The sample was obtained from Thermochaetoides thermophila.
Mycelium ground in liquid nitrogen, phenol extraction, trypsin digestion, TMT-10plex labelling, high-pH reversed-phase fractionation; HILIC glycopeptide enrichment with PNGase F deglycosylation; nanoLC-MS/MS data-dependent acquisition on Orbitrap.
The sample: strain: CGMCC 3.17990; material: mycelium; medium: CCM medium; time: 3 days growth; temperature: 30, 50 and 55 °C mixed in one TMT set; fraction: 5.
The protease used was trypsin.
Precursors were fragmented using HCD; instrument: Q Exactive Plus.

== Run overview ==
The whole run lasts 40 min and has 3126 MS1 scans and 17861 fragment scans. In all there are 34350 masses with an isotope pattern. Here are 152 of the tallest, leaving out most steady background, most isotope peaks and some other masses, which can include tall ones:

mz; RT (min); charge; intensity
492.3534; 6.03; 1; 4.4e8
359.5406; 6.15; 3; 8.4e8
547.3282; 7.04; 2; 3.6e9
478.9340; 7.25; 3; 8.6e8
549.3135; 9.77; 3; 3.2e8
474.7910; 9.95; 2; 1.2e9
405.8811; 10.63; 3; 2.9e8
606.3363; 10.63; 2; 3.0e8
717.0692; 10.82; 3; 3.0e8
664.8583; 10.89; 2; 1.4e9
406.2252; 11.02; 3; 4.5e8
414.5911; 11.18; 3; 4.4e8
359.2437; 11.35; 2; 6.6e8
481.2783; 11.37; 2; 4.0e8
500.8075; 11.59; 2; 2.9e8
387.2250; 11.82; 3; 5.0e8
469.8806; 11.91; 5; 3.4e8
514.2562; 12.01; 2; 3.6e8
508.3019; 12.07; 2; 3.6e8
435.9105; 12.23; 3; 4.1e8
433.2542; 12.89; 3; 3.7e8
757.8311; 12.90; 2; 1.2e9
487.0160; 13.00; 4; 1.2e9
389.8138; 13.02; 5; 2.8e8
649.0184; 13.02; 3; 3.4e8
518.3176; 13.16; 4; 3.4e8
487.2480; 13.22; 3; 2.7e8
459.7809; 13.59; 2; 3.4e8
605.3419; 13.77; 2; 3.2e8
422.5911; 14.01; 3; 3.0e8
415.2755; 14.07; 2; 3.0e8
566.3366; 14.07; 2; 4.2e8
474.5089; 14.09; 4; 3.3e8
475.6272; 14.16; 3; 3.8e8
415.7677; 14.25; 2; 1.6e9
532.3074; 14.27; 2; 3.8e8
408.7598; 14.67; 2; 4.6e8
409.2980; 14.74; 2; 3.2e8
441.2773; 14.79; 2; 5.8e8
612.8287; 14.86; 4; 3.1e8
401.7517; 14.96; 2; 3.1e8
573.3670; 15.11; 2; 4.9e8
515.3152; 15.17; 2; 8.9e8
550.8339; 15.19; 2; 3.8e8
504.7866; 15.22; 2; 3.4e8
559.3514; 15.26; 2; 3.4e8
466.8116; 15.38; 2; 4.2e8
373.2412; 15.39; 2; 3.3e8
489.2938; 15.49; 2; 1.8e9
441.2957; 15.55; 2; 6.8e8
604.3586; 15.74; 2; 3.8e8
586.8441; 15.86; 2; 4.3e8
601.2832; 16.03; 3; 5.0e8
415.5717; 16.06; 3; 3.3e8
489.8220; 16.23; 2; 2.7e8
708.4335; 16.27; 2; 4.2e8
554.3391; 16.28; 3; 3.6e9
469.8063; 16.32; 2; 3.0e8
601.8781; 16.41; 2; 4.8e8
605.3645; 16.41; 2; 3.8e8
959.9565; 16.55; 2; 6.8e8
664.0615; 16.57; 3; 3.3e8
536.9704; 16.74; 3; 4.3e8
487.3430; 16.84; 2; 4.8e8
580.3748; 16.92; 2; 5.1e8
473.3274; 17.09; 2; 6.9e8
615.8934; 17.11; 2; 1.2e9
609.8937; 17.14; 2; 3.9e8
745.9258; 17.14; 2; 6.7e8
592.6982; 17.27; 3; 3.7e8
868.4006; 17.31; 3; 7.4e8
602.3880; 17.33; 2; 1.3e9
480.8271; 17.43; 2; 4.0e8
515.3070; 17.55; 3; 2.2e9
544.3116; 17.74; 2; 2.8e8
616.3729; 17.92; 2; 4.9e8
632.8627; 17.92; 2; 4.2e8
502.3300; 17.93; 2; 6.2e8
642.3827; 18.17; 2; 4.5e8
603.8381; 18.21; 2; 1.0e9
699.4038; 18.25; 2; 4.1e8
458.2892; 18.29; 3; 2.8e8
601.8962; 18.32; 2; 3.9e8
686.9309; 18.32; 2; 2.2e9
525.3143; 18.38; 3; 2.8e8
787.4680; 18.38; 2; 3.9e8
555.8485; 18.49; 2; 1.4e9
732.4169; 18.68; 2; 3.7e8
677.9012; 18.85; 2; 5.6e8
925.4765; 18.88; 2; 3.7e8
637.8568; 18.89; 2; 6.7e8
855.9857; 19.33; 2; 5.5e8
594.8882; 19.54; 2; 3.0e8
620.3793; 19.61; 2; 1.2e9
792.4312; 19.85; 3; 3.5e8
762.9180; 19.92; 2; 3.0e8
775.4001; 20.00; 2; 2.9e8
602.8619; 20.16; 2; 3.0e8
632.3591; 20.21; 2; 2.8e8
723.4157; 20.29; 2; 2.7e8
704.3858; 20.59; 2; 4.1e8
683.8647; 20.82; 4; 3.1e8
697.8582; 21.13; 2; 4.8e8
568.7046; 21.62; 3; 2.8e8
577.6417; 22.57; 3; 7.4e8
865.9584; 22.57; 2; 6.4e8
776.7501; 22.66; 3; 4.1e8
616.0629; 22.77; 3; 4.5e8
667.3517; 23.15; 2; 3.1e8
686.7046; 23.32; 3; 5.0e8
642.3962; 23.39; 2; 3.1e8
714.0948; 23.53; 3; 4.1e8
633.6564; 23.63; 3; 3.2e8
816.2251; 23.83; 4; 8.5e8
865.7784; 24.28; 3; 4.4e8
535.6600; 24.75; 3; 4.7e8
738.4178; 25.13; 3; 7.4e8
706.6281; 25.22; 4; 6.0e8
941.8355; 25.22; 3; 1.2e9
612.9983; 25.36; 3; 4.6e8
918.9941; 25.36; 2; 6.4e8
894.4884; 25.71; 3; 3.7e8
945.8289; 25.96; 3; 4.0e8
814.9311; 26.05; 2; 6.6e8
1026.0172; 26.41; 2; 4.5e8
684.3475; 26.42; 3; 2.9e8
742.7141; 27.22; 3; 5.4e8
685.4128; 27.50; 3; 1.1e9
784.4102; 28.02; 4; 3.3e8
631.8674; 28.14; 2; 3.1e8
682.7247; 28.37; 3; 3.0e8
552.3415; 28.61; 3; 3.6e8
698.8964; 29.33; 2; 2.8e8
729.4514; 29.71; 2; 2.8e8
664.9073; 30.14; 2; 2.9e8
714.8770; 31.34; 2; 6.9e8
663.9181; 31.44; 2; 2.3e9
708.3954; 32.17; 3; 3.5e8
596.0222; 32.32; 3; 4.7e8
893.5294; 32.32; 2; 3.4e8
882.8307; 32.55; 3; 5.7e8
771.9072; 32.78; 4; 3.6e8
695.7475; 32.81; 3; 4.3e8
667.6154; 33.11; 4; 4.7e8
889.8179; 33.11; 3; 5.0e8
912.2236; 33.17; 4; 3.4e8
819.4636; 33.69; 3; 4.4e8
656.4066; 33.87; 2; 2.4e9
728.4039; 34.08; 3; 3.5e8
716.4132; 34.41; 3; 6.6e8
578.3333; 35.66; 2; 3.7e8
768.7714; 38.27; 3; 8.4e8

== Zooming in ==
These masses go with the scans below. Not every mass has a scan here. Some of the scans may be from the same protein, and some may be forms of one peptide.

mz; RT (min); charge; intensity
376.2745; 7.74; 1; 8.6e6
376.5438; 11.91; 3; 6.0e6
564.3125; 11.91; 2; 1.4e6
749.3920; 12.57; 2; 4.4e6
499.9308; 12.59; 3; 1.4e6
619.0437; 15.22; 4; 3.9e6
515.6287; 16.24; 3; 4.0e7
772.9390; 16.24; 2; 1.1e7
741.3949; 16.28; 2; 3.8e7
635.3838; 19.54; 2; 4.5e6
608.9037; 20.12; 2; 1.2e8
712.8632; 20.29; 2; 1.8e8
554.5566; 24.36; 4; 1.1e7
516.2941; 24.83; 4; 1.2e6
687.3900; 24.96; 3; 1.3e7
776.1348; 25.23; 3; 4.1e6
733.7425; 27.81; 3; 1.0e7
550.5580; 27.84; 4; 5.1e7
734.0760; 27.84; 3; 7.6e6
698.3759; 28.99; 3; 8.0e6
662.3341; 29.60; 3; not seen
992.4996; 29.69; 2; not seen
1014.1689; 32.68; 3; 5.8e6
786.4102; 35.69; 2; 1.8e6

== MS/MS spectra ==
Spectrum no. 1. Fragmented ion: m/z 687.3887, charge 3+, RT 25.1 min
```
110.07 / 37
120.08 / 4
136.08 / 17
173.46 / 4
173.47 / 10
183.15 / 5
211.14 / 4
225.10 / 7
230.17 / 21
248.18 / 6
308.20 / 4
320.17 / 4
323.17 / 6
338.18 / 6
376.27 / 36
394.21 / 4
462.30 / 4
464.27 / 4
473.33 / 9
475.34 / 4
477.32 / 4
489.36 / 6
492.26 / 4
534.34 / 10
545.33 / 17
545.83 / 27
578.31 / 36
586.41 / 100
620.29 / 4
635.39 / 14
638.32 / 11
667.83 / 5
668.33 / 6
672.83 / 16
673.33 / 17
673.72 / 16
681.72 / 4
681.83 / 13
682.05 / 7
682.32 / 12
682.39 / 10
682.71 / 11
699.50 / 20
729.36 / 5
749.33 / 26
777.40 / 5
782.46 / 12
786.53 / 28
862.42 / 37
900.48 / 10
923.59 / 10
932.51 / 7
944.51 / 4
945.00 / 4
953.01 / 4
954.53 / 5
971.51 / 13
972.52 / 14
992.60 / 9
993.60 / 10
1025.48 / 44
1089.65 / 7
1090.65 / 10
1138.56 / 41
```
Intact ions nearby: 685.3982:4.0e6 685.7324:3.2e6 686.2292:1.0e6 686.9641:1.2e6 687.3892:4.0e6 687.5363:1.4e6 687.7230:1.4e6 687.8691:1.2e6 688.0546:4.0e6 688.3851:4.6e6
Assigned peaks:
  376.27 y1 +K[TMT6plex]
  477.32 y2 +T
  534.34 y3 +G
  635.39 y4 +T
  782.46 y5 +F
  992.60 y7 +PL
  1089.65 y8 +P
  545.33 y8^2
  464.27 b2 +[TMT6plex]-YA
  578.31 b3 +N
  900.48 b6 +PPQ
  971.51 b7 +A
  308.20 internal PPL
  323.17 internal PPQ
  394.21 internal PPQA
  120.08 immonium F
  136.08 immonium Y
  230.17 tag ion
  972.52 b7+i
  993.60 y7+i
What it could be:
- [TMT6plex]-YANPPQAPPLFTGTK[TMT6plex], probability 0.99

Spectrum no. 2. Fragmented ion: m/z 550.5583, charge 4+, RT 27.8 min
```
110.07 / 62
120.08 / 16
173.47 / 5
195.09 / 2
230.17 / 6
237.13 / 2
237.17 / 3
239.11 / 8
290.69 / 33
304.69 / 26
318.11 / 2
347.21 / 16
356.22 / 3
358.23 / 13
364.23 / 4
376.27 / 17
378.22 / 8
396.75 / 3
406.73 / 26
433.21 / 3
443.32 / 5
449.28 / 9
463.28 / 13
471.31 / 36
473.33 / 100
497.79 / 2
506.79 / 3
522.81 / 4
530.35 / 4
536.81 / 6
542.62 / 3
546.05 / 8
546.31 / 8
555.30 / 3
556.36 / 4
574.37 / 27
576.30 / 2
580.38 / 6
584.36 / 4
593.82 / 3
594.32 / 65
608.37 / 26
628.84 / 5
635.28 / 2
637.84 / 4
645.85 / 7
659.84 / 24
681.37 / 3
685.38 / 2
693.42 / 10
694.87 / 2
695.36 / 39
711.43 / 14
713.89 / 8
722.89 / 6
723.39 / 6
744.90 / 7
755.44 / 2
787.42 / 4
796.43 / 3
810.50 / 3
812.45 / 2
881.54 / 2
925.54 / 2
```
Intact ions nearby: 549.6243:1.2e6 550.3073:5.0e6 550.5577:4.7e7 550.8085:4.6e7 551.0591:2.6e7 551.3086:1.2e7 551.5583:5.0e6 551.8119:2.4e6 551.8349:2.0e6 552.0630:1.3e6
Assigned peaks:
  376.27 y1 +K[TMT6plex]
  473.33 y2 +P
  237.17 y2^2
  574.37 y3 +T
  711.43 y4 +H
  356.22 y4^2
  810.50 y5 +V
  881.54 y6 +A
  506.79 y7^2 +M
  637.84 y9^2 +FD
  722.89 y11^2 +GL
  796.43 y12^2 +F
  358.23 b1 +[TMT6plex]-Q
  471.31 b2 +L
  608.37 b3 +H
  304.69 b3^2
  755.44 b4 +F
  378.22 b4^2
  812.45 b5 +G
  406.73 b5^2
  925.54 b6 +L
  463.28 b6^2
  536.81 b7^2 +F
  594.32 b8^2 +D
  659.84 b9^2 +M
  695.36 b10^2 +A
  744.90 b11^2 +V
  542.62 b12^3 +H
  576.30 b13^3 +T
  556.36 y3-H2O
  693.42 y4-H2O
  347.21 y4-H2O^2
  396.75 y5-H2O^2
  497.79 y7-H2O^2
  555.30 y8-H2O^2
  628.84 y9-H2O^2
  685.38 y10-H2O^2
  713.89 y11-H2O^2
  787.42 y12-H2O^2
  443.32 a2
  580.38 a3
  546.05 parent-H2O^4
  546.31 parent-NH3^4
  237.13 internal VH
  239.11 internal HT
  318.11 internal DMA
  433.21 internal GLFD
  110.07 immonium H
  120.08 immonium F
  230.17 tag ion
  723.39 y11^2+i
What it could be:
- [TMT6plex]-QLHFGLFDMAVHTPK[TMT6plex], probability 0.99

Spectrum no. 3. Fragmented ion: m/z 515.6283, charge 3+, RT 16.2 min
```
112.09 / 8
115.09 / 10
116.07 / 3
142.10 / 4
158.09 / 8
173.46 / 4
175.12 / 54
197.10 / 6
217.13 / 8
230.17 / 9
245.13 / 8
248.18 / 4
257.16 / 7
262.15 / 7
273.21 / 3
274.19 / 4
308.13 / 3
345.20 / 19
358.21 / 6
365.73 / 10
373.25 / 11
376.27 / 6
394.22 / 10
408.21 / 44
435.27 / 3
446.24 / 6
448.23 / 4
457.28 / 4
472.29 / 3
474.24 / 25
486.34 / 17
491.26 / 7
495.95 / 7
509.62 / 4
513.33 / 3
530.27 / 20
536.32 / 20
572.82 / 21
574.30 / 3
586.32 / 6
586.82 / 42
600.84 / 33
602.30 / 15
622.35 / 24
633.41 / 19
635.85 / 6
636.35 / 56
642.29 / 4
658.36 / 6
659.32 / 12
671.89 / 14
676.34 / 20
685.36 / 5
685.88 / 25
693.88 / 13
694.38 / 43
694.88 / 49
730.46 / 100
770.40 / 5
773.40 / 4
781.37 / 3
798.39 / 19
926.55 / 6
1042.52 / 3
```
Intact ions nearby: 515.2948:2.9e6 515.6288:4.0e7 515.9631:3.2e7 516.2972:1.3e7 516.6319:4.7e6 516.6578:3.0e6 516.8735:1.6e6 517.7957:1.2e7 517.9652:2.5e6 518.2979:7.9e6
Assigned peaks:
  175.12 y1 +R
  274.19 y2 +V
  373.25 y3 +V
  486.34 y4 +I
  633.41 y5 +F
  730.46 y6 +P
  365.73 y6^2
  472.29 y8^2 +GR
  536.32 y9^2 +Q
  600.84 y10^2 +E
  345.20 b1 +[TMT6plex]-D
  474.24 b2 +E
  602.30 b3 +Q
  659.32 b4 +G
  408.21 b5^2 +R
  530.27 b7^2 +PF
  586.82 b8^2 +I
  636.35 b9^2 +V
  685.88 b10^2 +V
  158.09 y1-NH3
  257.16 y2-NH3
  435.27 y7-NH3^2
  926.55 y8-NH3
  642.29 b4-NH3
  798.39 b5-NH3
  448.23 b6-NH3^2
  1042.52 b7-NH3
  446.24 a2
  574.30 a3
  509.62 parent-H2O^3
  217.13 internal PF-CO
  245.13 internal PF
  358.21 internal PFI
  457.28 internal PFIV
  112.09 immonium R-NH3
  230.17 tag ion
What it could be:
- [TMT6plex]-DEQGRPFIVVR, probability 0.99

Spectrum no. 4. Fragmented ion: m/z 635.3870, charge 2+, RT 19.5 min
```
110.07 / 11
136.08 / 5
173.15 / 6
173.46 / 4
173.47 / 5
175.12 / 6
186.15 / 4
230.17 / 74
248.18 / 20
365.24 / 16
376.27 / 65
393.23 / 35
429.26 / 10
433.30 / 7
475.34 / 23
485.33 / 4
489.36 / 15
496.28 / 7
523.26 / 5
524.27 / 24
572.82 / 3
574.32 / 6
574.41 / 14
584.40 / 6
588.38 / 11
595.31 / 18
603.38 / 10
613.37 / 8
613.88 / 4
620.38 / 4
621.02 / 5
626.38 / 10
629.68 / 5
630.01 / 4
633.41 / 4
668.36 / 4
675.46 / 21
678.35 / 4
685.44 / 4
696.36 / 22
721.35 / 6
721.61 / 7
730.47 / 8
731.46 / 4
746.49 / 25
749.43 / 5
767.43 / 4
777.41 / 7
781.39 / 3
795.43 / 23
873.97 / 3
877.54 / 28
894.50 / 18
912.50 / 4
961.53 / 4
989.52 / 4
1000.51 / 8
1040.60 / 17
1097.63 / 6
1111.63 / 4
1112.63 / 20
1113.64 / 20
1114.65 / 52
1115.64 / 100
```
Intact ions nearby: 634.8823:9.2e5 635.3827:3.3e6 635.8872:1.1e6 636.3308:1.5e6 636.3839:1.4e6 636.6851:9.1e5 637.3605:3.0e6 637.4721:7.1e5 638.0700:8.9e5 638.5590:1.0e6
Assigned peaks:
  376.27 y1 +K[TMT6plex]
  475.34 y2 +V
  574.41 y3 +V
  675.46 y4 +T
  746.49 y5 +A
  877.54 y6 +M
  393.23 b1 +[TMT6plex]-Y
  524.27 b2 +M
  595.31 b3 +A
  696.36 b4 +T
  795.43 b5 +V
  894.50 b6 +V
  678.35 b4-H2O
  777.41 b5-H2O
  365.24 a1
  496.28 a2
  668.36 a4
  767.43 a5
  626.38 parent-H2O^2
  136.08 immonium Y
  230.17 tag ion
What it could be:
- [TMT6plex]-YMATVVK[TMT6plex], probability 0.99

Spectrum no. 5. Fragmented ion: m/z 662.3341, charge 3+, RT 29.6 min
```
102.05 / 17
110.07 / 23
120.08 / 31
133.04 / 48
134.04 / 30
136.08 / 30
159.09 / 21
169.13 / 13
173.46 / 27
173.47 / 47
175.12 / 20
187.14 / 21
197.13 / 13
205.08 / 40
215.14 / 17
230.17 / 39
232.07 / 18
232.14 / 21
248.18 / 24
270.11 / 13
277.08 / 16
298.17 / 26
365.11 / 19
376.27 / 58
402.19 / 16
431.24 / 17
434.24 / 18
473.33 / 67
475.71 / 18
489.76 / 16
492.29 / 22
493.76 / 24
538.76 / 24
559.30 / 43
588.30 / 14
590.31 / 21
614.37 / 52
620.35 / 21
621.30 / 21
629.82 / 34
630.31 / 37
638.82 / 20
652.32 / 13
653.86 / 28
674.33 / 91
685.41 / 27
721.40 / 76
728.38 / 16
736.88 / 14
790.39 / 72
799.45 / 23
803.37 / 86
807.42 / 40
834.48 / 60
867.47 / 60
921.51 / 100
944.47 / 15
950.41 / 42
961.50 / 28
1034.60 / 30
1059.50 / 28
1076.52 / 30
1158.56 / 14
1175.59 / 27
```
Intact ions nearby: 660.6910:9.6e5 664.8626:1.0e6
Assigned peaks:
  175.12 y1 +R
  232.14 y2 +G
  492.29 y4 +FL
  620.35 y5 +Q
  721.40 y6 +T
  834.48 y7 +L
  921.51 y8 +S
  1034.60 y9 +L
  431.24 b3 +[TMT6plex]-GGS
  559.30 b4 +Q
  674.33 b5 +D
  803.37 b6 +E
  950.41 b7 +M[Oxidation]
  102.05 immonium E
  120.08 immonium F
  230.17 tag ion
What it could be:
- [TMT6plex]-GGSQDEM[Oxidation]LSLTQFLGR picked at isotope +1, probability 0.90

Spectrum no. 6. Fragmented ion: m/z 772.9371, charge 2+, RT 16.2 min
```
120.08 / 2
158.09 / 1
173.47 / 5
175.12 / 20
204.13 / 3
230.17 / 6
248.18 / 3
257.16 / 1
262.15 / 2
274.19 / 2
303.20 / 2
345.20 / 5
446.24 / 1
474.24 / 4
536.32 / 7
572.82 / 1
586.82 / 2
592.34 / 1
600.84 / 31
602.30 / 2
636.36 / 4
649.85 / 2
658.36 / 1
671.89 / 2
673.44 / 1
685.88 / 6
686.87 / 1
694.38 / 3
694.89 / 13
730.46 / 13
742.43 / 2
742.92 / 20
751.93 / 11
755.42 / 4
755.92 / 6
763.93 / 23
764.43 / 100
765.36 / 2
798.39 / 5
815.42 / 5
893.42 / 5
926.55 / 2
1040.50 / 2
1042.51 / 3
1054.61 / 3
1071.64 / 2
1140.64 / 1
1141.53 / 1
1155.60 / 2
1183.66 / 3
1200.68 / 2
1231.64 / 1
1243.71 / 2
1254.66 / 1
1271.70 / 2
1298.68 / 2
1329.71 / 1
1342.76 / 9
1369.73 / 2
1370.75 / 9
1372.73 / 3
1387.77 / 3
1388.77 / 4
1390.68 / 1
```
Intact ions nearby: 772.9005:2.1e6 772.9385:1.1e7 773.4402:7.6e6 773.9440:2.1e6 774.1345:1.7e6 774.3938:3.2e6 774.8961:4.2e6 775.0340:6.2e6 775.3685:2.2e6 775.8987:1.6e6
The same neutral mass as scan 3, at another charge and at about the same time. Recurring here: scan 3's b8^2, b9^2, b10^2, y1, y2, y6, y9^2 and y10^2.
Assigned peaks:
  175.12 y1 +R
  274.19 y2 +V
  730.46 y6
  1071.64 y9 +QGR
  536.32 y9^2
  1200.68 y10 +E
  600.84 y10^2
  345.20 b1 +[TMT6plex]-D
  474.24 b2 +E
  602.30 b3 +Q
  815.42 b5 +GR
  586.82 b8^2 +PFI
  1271.70 b9 +V
  636.36 b9^2
  1370.75 b10 +V
  685.88 b10^2
  158.09 y1-NH3
  257.16 y2-NH3
  926.55 y8-NH3
  1054.61 y9-NH3
  1183.66 y10-NH3
  592.34 y10-NH3^2
  798.39 b5-NH3
  1042.51 b7-NH3
  1155.60 b8-NH3
  1254.66 b9-NH3
  446.24 a2
  1342.76 a10
  763.93 parent-H2O^2
  764.43 parent-NH3^2
  120.08 immonium F
  230.17 tag ion
What it could be:
- [TMT6plex]-DEQGRPFIVVR, probability 0.99

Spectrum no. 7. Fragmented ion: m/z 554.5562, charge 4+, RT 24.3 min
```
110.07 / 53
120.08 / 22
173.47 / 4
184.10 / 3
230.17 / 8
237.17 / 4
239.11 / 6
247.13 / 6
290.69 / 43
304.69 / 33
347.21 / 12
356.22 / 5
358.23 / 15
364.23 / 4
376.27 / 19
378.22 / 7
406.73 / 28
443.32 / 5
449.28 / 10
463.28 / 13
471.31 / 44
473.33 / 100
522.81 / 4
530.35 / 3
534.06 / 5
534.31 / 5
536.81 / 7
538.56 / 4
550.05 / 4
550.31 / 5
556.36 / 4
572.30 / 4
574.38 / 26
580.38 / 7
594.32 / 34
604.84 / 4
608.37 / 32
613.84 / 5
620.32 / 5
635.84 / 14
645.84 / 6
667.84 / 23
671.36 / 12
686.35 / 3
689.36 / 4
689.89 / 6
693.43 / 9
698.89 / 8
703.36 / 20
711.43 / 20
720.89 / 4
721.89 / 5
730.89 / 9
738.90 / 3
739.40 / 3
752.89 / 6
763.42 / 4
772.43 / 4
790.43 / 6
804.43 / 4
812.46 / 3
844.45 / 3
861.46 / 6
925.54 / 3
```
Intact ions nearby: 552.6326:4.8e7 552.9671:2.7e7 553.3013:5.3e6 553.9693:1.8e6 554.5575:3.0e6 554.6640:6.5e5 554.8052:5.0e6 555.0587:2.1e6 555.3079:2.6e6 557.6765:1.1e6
Relative to scan 2, the neutral mass is about 15.99 Da heavier. Recurring here: scan 2's b7^2, b8^2, y1, y2, y2^2, y3, y4 and y4^2. Moved by the same mass, divided by the ion's charge: scan 2's b9^2 to 667.84, b10^2 to 703.36, b11^2 to 752.89, y9^2 to 645.84, y11^2 to 730.89.
Assigned peaks:
  376.27 y1 +K[TMT6plex]
  473.33 y2 +P
  237.17 y2^2
  574.38 y3 +T
  711.43 y4 +H
  356.22 y4^2
  572.30 y8^2
  645.84 y9^2 +F
  730.89 y11^2 +GL
  804.43 y12^2 +F
  358.23 b1 +[TMT6plex]-Q
  471.31 b2 +L
  608.37 b3 +H
  304.69 b3^2
  378.22 b4^2 +F
  812.46 b5 +G
  406.73 b5^2
  925.54 b6 +L
  463.28 b6^2
  536.81 b7^2 +F
  594.32 b8^2 +D
  667.84 b9^2 +M[Oxidation]
  703.36 b10^2 +A
  752.89 b11^2 +V
  556.36 y3-H2O
  693.43 y4-H2O
  347.21 y4-H2O^2
  613.84 y9-CH4SO^2
  698.89 y11-CH4SO^2
  721.89 y11-H2O^2
  772.43 y12-CH4SO^2
  443.32 a2
  580.38 a3
  538.56 parent-CH4SO^4
  550.05 parent-H2O^4
  550.31 parent-NH3^4
  239.11 internal HT
  110.07 immonium H
  120.08 immonium F
  230.17 tag ion
What it could be:
- [TMT6plex]-QLHFGLFDM[Oxidation]AVHTPK[TMT6plex], probability 0.99

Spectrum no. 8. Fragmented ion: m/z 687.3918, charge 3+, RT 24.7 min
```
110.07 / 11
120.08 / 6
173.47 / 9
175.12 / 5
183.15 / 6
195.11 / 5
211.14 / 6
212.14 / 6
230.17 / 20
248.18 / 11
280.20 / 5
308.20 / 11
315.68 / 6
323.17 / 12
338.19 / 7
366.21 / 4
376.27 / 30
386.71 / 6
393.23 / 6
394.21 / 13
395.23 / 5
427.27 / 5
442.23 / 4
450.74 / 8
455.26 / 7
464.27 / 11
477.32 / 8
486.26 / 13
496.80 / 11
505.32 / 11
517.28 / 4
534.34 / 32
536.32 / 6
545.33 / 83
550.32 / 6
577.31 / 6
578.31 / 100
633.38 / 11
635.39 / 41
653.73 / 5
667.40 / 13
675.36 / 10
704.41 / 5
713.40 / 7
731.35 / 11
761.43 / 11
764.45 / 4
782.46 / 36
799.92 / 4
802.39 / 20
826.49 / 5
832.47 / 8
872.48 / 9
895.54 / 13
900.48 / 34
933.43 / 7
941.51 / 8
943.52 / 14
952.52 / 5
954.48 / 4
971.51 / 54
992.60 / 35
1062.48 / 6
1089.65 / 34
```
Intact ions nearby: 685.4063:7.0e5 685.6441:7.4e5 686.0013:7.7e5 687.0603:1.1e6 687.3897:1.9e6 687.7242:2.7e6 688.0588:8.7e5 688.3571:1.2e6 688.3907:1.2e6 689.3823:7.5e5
Same precursor as scan 1 and at about the same time. Shared peaks include scan 1's y1, y2, y3, y4, y5, y7, y8 and y8^2.
Assigned peaks:
  376.27 y1 +K[TMT6plex]
  477.32 y2 +T
  534.34 y3 +G
  635.39 y4 +T
  782.46 y5 +F
  895.54 y6 +L
  992.60 y7 +P
  496.80 y7^2
  1089.65 y8 +P
  545.33 y8^2
  393.23 b1 +[TMT6plex]-Y
  464.27 b2 +A
  578.31 b3 +N
  675.36 b4 +P
  900.48 b6 +PQ
  971.51 b7 +A
  764.45 y5-H2O
  536.32 y8-H2O^2
  954.48 b7-NH3
  550.32 a3
  872.48 a6
  943.52 a7
  183.15 internal PL-CO
  195.11 internal PP
  211.14 internal PL
  308.20 internal PPL
  323.17 internal PPQ
  394.21 internal PPQA
  455.26 internal PPLF
  120.08 immonium F
  230.17 tag ion
What it could be:
- [TMT6plex]-YANPPQAPPLFTGTK[TMT6plex], probability 0.99

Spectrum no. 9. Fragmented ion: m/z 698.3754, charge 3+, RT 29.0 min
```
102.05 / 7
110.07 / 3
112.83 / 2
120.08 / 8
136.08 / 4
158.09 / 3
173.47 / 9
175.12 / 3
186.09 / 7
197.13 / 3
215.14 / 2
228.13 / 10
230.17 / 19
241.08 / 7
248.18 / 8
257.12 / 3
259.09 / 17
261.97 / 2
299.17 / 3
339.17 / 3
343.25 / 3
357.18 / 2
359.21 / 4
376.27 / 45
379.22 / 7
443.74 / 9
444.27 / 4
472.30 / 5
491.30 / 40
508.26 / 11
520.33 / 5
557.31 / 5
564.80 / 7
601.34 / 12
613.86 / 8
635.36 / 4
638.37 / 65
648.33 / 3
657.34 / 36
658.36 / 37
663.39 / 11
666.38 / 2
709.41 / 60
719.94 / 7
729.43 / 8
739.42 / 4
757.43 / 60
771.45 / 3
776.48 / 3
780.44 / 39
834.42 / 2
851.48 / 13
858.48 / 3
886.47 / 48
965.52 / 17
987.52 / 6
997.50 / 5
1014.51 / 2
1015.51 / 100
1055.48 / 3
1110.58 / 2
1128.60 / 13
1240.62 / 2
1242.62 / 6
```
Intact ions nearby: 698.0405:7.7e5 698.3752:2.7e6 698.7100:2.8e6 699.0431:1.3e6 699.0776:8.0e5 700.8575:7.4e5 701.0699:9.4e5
Assigned peaks:
  376.27 y1 +K[TMT6plex]
  491.30 y2 +D
  638.37 y3 +F
  709.41 y4 +A
  780.44 y5 +A
  851.48 y6 +A
  965.52 y7 +N
  359.21 b1 +[TMT6plex]-E
  472.30 b2 +L
  601.34 b3 +E
  658.36 b4 +G
  757.43 b5 +V
  886.47 b6 +E
  1015.51 b7 +E
  1128.60 b8 +I
  739.42 b5-H2O
  997.50 b7-H2O
  1110.58 b8-H2O
  729.43 a5
  858.48 a6
  987.52 a7
  158.09 internal NA-CO
  186.09 internal NA
  228.13 internal IN
  241.08 internal EE-H2O
  257.12 internal NAA
  259.09 internal EE
  299.17 internal INA
  339.17 internal EIN-H2O
  357.18 internal EIN
  102.05 immonium E
  120.08 immonium F
  230.17 tag ion
What it could be:
- [TMT6plex]-ELEGVEEINAAAFDK[TMT6plex], probability 0.99

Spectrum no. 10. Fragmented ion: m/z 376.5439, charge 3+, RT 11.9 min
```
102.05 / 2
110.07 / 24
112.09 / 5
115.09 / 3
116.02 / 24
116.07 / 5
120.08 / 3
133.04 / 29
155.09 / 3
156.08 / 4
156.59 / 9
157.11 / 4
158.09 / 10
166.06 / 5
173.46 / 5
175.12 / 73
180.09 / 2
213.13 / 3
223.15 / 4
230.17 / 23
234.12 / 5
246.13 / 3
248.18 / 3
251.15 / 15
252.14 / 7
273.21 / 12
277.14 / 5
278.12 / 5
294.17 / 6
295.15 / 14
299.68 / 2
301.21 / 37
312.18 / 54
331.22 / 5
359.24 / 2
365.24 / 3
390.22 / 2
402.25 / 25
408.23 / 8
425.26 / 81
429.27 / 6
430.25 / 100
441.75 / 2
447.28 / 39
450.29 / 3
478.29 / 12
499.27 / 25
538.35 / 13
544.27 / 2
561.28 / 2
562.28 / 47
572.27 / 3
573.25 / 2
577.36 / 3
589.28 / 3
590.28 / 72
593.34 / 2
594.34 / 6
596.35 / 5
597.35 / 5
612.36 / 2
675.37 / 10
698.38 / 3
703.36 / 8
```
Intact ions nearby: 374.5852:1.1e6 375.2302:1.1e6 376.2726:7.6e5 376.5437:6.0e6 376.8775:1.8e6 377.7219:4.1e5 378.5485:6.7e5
Assigned peaks:
  175.12 y1 +R
  312.18 y2 +H
  156.59 y2^2
  425.26 y3 +L
  213.13 y3^2
  538.35 y4 +I
  698.38 y5 +C[Carbamidomethyl]
  301.21 b1 +[TMT6plex]-A
  430.25 b2 +E
  590.28 b3 +C[Carbamidomethyl]
  703.36 b4 +I
  157.11 y1-H2O
  158.09 y1-NH3
  294.17 y2-H2O
  295.15 y2-NH3
  408.23 y3-NH3
  572.27 b3-H2O
  273.21 a1
  402.25 a2
  562.28 a3
  675.37 a4
  223.15 internal LH-CO
  251.15 internal LH
  102.05 immonium E
  110.07 immonium H
  112.09 immonium R-NH3
  133.04 immonium C(cam)
  230.17 tag ion
What it could be:
- [TMT6plex]-AEC[Carbamidomethyl]ILHR, probability 0.99

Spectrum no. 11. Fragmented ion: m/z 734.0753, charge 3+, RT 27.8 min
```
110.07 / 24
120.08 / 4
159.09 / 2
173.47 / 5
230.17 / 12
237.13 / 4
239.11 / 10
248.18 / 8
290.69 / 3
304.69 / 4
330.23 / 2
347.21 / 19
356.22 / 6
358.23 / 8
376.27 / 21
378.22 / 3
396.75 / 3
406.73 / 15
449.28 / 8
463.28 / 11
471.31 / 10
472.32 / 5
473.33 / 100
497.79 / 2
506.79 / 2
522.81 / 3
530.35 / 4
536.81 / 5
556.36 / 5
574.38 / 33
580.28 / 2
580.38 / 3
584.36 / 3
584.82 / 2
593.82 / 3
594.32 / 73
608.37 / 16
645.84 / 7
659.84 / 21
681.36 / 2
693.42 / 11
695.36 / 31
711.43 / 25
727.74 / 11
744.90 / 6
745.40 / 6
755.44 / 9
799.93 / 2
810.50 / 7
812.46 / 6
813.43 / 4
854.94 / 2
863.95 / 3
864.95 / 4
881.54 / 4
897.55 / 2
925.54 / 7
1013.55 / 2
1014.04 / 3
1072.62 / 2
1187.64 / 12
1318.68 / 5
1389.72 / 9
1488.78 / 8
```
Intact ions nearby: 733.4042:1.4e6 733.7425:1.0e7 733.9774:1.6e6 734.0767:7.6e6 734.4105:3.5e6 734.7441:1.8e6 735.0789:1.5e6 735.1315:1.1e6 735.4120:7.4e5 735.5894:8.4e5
Assigned peaks:
  376.27 y1 +K[TMT6plex]
  473.33 y2 +P
  574.38 y3 +T
  711.43 y4 +H
  356.22 y4^2
  810.50 y5 +V
  881.54 y6 +A
  506.79 y7^2 +M
  864.95 y13^2
  358.23 b1 +[TMT6plex]-Q
  471.31 b2 +L
  608.37 b3 +H
  304.69 b3^2
  755.44 b4 +F
  378.22 b4^2
  812.46 b5 +G
  406.73 b5^2
  925.54 b6 +L
  463.28 b6^2
  1072.62 b7 +F
  536.81 b7^2
  1187.64 b8 +D
  594.32 b8^2
  1318.68 b9 +M
  659.84 b9^2
  1389.72 b10 +A
  695.36 b10^2
  1488.78 b11 +V
  744.90 b11^2
  813.43 b12^2 +H
  863.95 b13^2 +T
  556.36 y3-H2O
  693.42 y4-H2O
  347.21 y4-H2O^2
  396.75 y5-H2O^2
  497.79 y7-H2O^2
  854.94 b13-H2O^2
  330.23 a1
  580.38 a3
  897.55 a6
  727.74 parent-H2O^3
  237.13 internal VH
  239.11 internal HT
  110.07 immonium H
  120.08 immonium F
  230.17 tag ion
  745.40 b11^2+i
What it could be:
- [TMT6plex]-QLHFGLFDMAVHTPK[TMT6plex] picked at isotope +1, probability 0.99

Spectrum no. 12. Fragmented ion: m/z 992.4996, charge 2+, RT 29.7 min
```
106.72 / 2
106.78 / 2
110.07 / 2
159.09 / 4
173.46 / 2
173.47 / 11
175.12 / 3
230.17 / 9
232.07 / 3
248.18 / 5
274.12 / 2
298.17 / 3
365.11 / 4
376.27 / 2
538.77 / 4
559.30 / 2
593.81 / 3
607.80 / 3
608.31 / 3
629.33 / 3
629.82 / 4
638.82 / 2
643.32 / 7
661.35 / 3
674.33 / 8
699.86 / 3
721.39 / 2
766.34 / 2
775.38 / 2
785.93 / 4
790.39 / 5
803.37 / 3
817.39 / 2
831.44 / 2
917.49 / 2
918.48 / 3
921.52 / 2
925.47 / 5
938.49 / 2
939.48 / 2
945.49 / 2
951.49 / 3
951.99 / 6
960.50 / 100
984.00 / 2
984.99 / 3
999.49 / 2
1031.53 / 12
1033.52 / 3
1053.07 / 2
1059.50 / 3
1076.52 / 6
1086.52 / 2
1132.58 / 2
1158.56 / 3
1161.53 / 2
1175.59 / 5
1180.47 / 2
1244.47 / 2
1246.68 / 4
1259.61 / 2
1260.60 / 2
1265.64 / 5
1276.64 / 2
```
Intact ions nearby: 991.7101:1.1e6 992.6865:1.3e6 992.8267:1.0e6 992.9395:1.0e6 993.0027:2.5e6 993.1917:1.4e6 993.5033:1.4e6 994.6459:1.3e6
Assigned peaks:
  175.12 y1 +R
  721.39 y6
  921.52 y8 +SL
  559.30 b4
  674.33 b5 +D
  803.37 b6 +E
  1246.68 y11-CH4SO
  999.49 b8-CH4SO
  1086.52 b9-CH4SO
  775.38 a6
  960.50 parent-CH4SO^2
  984.00 parent-NH3^2
  230.17 tag ion
What it could be:
- [TMT6plex]-GGSQDEM[Oxidation]LSLTQFLGR, probability 0.90

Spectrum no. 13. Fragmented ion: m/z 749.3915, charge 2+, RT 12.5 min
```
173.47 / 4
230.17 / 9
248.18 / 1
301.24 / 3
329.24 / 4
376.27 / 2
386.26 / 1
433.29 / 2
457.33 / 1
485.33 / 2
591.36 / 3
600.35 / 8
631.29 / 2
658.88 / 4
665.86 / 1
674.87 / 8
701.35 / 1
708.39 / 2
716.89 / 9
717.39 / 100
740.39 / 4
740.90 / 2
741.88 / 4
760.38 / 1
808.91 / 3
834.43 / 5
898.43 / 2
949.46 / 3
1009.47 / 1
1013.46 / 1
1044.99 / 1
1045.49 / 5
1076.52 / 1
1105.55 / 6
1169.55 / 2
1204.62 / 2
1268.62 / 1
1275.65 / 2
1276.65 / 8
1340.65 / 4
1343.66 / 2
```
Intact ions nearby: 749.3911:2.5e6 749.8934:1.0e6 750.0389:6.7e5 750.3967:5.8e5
Assigned peaks:
  376.27 y1 +K[TMT6plex]
  433.29 y2 +G
  591.36 y4 +GT
  898.43 y6 +C[Carbamidomethyl]M[Oxidation]
  1013.46 y7 +D
  1169.55 y9 +GV
  329.24 b1 +[TMT6plex]-V
  386.26 b2 +G
  485.33 b3 +V
  600.35 b4 +D
  760.38 b5 +C[Carbamidomethyl]
  834.43 y6-CH4SO
  949.46 y7-CH4SO
  1105.55 y9-CH4SO
  301.24 a1
  457.33 a3
  717.39 parent-CH4SO^2
  740.39 parent-H2O^2
  230.17 tag ion
What it could be:
- [TMT6plex]-VGVDC[Carbamidomethyl]M[Oxidation]GTGK[TMT6plex], probability 0.99

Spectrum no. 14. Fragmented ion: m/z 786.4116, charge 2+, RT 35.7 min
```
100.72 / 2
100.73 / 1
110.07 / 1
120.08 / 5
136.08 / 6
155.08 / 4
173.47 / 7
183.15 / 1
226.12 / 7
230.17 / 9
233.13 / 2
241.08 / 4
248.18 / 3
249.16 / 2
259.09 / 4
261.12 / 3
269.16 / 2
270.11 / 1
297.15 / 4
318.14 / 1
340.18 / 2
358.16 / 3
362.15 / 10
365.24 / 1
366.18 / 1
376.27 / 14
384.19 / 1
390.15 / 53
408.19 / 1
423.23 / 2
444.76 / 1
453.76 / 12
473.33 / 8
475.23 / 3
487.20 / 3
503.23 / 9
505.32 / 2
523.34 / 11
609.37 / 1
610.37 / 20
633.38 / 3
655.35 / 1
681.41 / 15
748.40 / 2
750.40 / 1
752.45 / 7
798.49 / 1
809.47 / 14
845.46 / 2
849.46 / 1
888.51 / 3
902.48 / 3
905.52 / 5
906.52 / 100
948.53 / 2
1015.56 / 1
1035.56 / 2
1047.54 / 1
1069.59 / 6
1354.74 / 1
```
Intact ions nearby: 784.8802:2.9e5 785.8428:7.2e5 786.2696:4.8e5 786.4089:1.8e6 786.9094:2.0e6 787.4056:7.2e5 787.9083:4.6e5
Assigned peaks: none made
What it could be: no confident match

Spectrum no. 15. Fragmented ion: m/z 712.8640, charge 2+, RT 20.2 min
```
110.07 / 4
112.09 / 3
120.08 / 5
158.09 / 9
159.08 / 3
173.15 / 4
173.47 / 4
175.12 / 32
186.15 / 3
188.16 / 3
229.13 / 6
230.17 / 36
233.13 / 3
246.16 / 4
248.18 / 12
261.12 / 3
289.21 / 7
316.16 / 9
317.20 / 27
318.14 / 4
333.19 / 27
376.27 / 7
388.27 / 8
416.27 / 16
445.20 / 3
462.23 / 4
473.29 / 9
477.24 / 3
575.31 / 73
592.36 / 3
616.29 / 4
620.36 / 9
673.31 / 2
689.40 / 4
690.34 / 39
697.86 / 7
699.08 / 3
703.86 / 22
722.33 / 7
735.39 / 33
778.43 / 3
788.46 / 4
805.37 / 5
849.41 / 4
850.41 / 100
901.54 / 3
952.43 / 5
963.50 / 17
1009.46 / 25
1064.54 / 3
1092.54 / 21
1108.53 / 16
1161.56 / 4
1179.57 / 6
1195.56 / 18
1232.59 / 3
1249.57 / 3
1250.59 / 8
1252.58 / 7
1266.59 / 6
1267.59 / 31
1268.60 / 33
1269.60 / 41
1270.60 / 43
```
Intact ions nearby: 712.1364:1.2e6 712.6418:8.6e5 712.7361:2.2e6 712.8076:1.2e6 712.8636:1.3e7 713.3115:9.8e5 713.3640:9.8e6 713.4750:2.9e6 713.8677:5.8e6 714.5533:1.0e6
Assigned peaks:
  175.12 y1 +R
  246.16 y2 +A
  333.19 y3 +S
  462.23 y4 +E
  575.31 y5 +I
  690.34 y6 +D
  805.37 y7 +D
  952.43 y8 +F
  1009.46 y9 +G
  1108.53 y10 +V
  317.20 b1 +[TMT6plex]-S
  416.27 b2 +V
  473.29 b3 +G
  620.36 b4 +F
  735.39 b5 +D
  850.41 b6 +D
  963.50 b7 +I
  1092.54 b8 +E
  1179.57 b9 +S
  158.09 y1-NH3
  229.13 y2-NH3
  316.16 y3-NH3
  445.20 y4-NH3
  673.31 y6-NH3
  1161.56 b9-H2O
  289.21 a1
  388.27 a2
  592.36 a4
  1064.54 a8
  703.86 parent-H2O^2
  159.08 internal SA
  112.09 immonium R-NH3
  120.08 immonium F
  230.17 tag ion
What it could be:
- [TMT6plex]-SVGFDDIESAR, probability 0.99

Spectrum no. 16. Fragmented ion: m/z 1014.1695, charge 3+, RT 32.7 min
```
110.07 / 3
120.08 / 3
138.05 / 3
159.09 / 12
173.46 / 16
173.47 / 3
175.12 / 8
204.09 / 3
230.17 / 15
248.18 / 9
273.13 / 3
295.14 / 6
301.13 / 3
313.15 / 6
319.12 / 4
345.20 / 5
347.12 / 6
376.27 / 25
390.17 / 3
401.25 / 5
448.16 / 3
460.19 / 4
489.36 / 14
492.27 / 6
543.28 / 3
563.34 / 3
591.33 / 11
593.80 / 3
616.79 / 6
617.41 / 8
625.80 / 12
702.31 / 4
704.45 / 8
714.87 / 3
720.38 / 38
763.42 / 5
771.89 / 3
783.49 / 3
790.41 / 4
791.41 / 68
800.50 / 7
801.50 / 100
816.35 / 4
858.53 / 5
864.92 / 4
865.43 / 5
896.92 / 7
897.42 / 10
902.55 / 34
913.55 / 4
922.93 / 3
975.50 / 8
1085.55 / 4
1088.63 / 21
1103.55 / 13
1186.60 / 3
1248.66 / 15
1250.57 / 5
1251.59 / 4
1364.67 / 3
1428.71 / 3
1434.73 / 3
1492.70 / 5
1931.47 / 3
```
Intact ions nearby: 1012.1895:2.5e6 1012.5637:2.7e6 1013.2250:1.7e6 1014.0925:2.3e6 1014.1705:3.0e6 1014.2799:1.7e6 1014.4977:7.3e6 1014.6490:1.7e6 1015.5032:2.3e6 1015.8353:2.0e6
Assigned peaks:
  376.27 y1 +K[TMT6plex]
  489.36 y2 +L
  617.41 y3 +Q
  704.45 y4 +S
  801.50 y5 +P
  401.25 y5^2
  902.55 y6 +T
  1088.63 y7 +W
  1248.66 y8 +C[Carbamidomethyl]
  1434.73 y9 +W
  345.20 b1 +[TMT6plex]-D
  492.27 b2 +F
  591.33 b3 +V
  720.38 b4 +E
  791.41 b5 +A
  975.50 b7 +PS
  1103.55 b8 +Q
  1492.70 b11 +M[Oxidation]LE
  783.49 y5-H2O
  1085.55 b8-H2O
  1186.60 b9-CH4SO
  1428.71 b11-CH4SO
  563.34 a3
  763.42 a5
  273.13 internal NW-CO
  295.14 internal PSQ-H2O
  301.13 internal NW
  313.15 internal PSQ
  319.12 internal WC[Carbamidomethyl]-CO
  347.12 internal WC[Carbamidomethyl]
  390.17 internal M[Oxidation]LE
  448.16 internal C[Carbamidomethyl]WT
  460.19 internal PSQM[Oxidation]
  702.31 internal PSQM[Oxidation]LE
  120.08 immonium F
  159.09 immonium W
  230.17 tag ion
What it could be:
- [TMT6plex]-DFVEAPSQM[Oxidation]LENWC[Carbamidomethyl]WTPSQLK[TMT6plex], probability 0.99

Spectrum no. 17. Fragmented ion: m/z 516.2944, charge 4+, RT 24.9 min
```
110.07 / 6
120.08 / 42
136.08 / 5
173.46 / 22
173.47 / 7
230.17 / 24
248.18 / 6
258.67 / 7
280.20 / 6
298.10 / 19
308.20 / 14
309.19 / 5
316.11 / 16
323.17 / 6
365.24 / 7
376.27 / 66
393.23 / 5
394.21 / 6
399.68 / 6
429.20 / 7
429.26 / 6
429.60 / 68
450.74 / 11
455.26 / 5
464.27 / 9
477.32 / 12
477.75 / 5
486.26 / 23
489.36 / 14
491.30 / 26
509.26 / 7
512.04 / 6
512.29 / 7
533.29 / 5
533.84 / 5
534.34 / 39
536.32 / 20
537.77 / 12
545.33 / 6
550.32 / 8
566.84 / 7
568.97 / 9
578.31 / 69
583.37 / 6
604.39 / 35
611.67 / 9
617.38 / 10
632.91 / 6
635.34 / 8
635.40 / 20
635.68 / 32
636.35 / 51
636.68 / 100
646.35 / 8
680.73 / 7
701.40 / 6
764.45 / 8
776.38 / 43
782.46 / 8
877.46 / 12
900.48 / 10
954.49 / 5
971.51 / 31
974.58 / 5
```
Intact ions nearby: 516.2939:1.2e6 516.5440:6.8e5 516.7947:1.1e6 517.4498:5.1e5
Assigned peaks:
  376.27 y1 +K[TMT6plex]
  477.32 y2 +T
  534.34 y3 +G
  635.40 y4 +T
  782.46 y5 +F
  545.33 y8^2 +PPL
  393.23 b1 +[TMT6plex]-Y
  464.27 b2 +A
  578.31 b3 +N
  900.48 b6 +PPQ
  971.51 b7 +A
  258.67 y3-H2O^2
  617.38 y4-H2O
  309.19 y4-H2O^2
  764.45 y5-H2O
  974.58 y7-H2O
  536.32 y8-H2O^2
  954.49 b7-NH3
  365.24 a1
  550.32 a3
  308.20 internal PPL
  323.17 internal PPQ
  394.21 internal PPQA
  455.26 internal PPLF
  120.08 immonium F
  136.08 immonium Y
  230.17 tag ion
What it could be:
- [TMT6plex]-YANPPQAPPLFTGTK[TMT6plex] picked at isotope +2, probability 0.99

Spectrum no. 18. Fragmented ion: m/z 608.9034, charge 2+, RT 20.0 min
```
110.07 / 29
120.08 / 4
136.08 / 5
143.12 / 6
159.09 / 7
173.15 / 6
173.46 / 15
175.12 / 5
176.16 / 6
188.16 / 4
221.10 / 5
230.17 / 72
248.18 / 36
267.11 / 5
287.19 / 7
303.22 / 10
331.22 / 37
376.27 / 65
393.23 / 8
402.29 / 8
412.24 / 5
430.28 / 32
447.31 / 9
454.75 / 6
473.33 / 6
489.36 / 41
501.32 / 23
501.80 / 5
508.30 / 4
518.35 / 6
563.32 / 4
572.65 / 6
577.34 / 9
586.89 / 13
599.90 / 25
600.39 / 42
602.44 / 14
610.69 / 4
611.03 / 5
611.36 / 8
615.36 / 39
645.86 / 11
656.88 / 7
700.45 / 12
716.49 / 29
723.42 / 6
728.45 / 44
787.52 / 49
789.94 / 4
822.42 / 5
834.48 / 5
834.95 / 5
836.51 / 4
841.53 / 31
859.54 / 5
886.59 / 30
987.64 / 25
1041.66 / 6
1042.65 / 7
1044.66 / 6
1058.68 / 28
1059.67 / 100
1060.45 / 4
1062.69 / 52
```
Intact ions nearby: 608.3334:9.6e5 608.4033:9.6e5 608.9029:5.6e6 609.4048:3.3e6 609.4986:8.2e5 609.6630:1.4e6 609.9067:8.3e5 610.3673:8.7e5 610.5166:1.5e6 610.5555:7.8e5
Assigned peaks:
  376.27 y1 +K[TMT6plex]
  489.36 y2 +I
  602.44 y3 +I
  716.49 y4 +N
  787.52 y5 +A
  886.59 y6 +V
  331.22 b1 +[TMT6plex]-T
  430.28 b2 +V
  501.32 b3 +A
  615.36 b4 +N
  728.45 b5 +I
  841.53 b6 +I
  303.22 a1
  402.29 a2
  473.33 a3
  700.45 a5
  599.90 parent-H2O^2
  600.39 parent-NH3^2
  230.17 tag ion
What it could be:
- [TMT6plex]-TVANIIK[TMT6plex], probability 0.99

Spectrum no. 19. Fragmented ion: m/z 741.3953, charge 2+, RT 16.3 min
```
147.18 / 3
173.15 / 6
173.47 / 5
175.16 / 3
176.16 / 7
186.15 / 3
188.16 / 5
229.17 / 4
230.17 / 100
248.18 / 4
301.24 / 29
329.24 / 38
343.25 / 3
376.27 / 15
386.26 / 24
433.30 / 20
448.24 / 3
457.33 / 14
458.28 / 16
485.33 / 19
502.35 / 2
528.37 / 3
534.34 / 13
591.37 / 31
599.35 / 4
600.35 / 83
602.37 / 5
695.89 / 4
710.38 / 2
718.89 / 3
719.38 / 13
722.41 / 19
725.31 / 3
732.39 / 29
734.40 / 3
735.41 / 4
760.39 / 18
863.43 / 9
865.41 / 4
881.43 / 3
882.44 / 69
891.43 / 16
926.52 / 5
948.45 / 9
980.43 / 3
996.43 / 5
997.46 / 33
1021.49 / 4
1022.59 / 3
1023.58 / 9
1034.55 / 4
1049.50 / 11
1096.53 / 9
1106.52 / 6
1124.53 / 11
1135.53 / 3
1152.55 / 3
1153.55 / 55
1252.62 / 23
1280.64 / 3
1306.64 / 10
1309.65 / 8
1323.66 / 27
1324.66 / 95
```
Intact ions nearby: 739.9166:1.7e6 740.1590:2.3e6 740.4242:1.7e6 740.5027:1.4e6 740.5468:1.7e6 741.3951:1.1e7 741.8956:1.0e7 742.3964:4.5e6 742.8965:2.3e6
Compared with scan 13, the neutral mass is about 15.99 Da lighter. The peaks in common include that scan's b1, b2, b3, b4, b5, y1, y2 and y4. Moved by the same mass: scan 13's y6 to 882.44, y7 to 997.46, y9 to 1153.55.
Assigned peaks:
  376.27 y1 +K[TMT6plex]
  433.30 y2 +G
  534.34 y3 +T
  591.37 y4 +G
  722.41 y5 +M
  882.44 y6 +C[Carbamidomethyl]
  997.46 y7 +D
  1096.53 y8 +V
  1153.55 y9 +G
  329.24 b1 +[TMT6plex]-V
  386.26 b2 +G
  485.33 b3 +V
  600.35 b4 +D
  760.39 b5 +C[Carbamidomethyl]
  891.43 b6 +M
  948.45 b7 +G
  1049.50 b8 +T
  1106.52 b9 +G
  865.41 y6-NH3
  980.43 y7-NH3
  1135.53 y9-H2O
  301.24 a1
  457.33 a3
  863.43 a6
  1021.49 a8
  732.39 parent-H2O^2
  230.17 tag ion
What it could be:
- [TMT6plex]-VGVDC[Carbamidomethyl]MGTGK[TMT6plex], probability 0.99

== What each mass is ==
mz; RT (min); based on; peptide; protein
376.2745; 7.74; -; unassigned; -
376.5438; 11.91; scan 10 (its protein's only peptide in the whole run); [TMT6plex]-AEC[Carbamidomethyl]ILHR; rRNA adenine N(6)-methyltransferase (G0SB69) (rests on one peptide)
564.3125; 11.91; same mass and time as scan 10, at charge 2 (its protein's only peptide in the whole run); [TMT6plex]-AEC[Carbamidomethyl]ILHR; rRNA adenine N(6)-methyltransferase (G0SB69) (rests on one peptide)
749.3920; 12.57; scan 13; [TMT6plex]-VGVDC[Carbamidomethyl]M[Oxidation]GTGK[TMT6plex]; T-complex protein 1 subunit epsilon (G0S918)
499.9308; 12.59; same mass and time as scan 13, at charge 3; [TMT6plex]-VGVDC[Carbamidomethyl]M[Oxidation]GTGK[TMT6plex]; T-complex protein 1 subunit epsilon (G0S918)
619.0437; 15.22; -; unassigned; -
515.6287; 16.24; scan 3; [TMT6plex]-DEQGRPFIVVR; T-complex protein 1 subunit epsilon (G0S918)
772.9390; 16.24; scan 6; [TMT6plex]-DEQGRPFIVVR; T-complex protein 1 subunit epsilon (G0S918)
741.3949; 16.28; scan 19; [TMT6plex]-VGVDC[Carbamidomethyl]MGTGK[TMT6plex]; T-complex protein 1 subunit epsilon (G0S918)
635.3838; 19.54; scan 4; [TMT6plex]-YMATVVK[TMT6plex]; Calcium-transporting ATPase (G0SBD2)
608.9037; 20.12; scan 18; [TMT6plex]-TVANIIK[TMT6plex]; T-complex protein 1 subunit epsilon (G0S918)
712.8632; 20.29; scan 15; [TMT6plex]-SVGFDDIESAR; Metalloendopeptidase-like protein (G0S7K9)
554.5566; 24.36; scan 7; [TMT6plex]-QLHFGLFDM[Oxidation]AVHTPK[TMT6plex]; Metalloendopeptidase-like protein (G0S7K9)
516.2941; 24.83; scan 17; [TMT6plex]-YANPPQAPPLFTGTK[TMT6plex] picked at isotope +2; Metalloendopeptidase-like protein (G0S7K9)
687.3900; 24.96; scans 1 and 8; [TMT6plex]-YANPPQAPPLFTGTK[TMT6plex]; Metalloendopeptidase-like protein (G0S7K9)
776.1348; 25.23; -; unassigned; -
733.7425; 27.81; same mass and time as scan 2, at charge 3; [TMT6plex]-QLHFGLFDMAVHTPK[TMT6plex]; Metalloendopeptidase-like protein (G0S7K9)
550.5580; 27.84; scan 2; [TMT6plex]-QLHFGLFDMAVHTPK[TMT6plex]; Metalloendopeptidase-like protein (G0S7K9)
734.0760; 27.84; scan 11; [TMT6plex]-QLHFGLFDMAVHTPK[TMT6plex] picked at isotope +1; Metalloendopeptidase-like protein (G0S7K9)
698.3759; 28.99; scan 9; [TMT6plex]-ELEGVEEINAAAFDK[TMT6plex]; Calcium-transporting ATPase (G0SBD2)
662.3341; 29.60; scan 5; [TMT6plex]-GGSQDEM[Oxidation]LSLTQFLGR picked at isotope +1; Metalloendopeptidase-like protein (G0S7K9)
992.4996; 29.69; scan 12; [TMT6plex]-GGSQDEM[Oxidation]LSLTQFLGR; Metalloendopeptidase-like protein (G0S7K9)
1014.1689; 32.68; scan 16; [TMT6plex]-DFVEAPSQM[Oxidation]LENWC[Carbamidomethyl]WTPSQLK[TMT6plex]; Metalloendopeptidase-like protein (G0S7K9)
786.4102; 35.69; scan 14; unassigned; -

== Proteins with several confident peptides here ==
- Scans 1, 2, 5, 7, 8, 11, 12, 15, 16 and 17: 5 peptides of Metalloendopeptidase-like protein (CTHT_0036690, G0S7K9, Chaetomium thermophilum). These scans cover residues 4-18, 143-153, 530-550, 585-599 and 692-707 of its 722 residues.
- Scans 3, 6, 13, 18 and 19: 3 peptides of T-complex protein 1 subunit epsilon (CTHT_0044220, G0S918, Chaetomium thermophilum). These scans cover residues 16-26, 49-55 and 497-506 of its 551 residues.
- Scans 4 and 9: 2 peptides of Calcium-transporting ATPase (CTHT_0049840, G0SBD2, Chaetomium thermophilum). These scans cover residues 626-632 and 707-721 of its 1222 residues.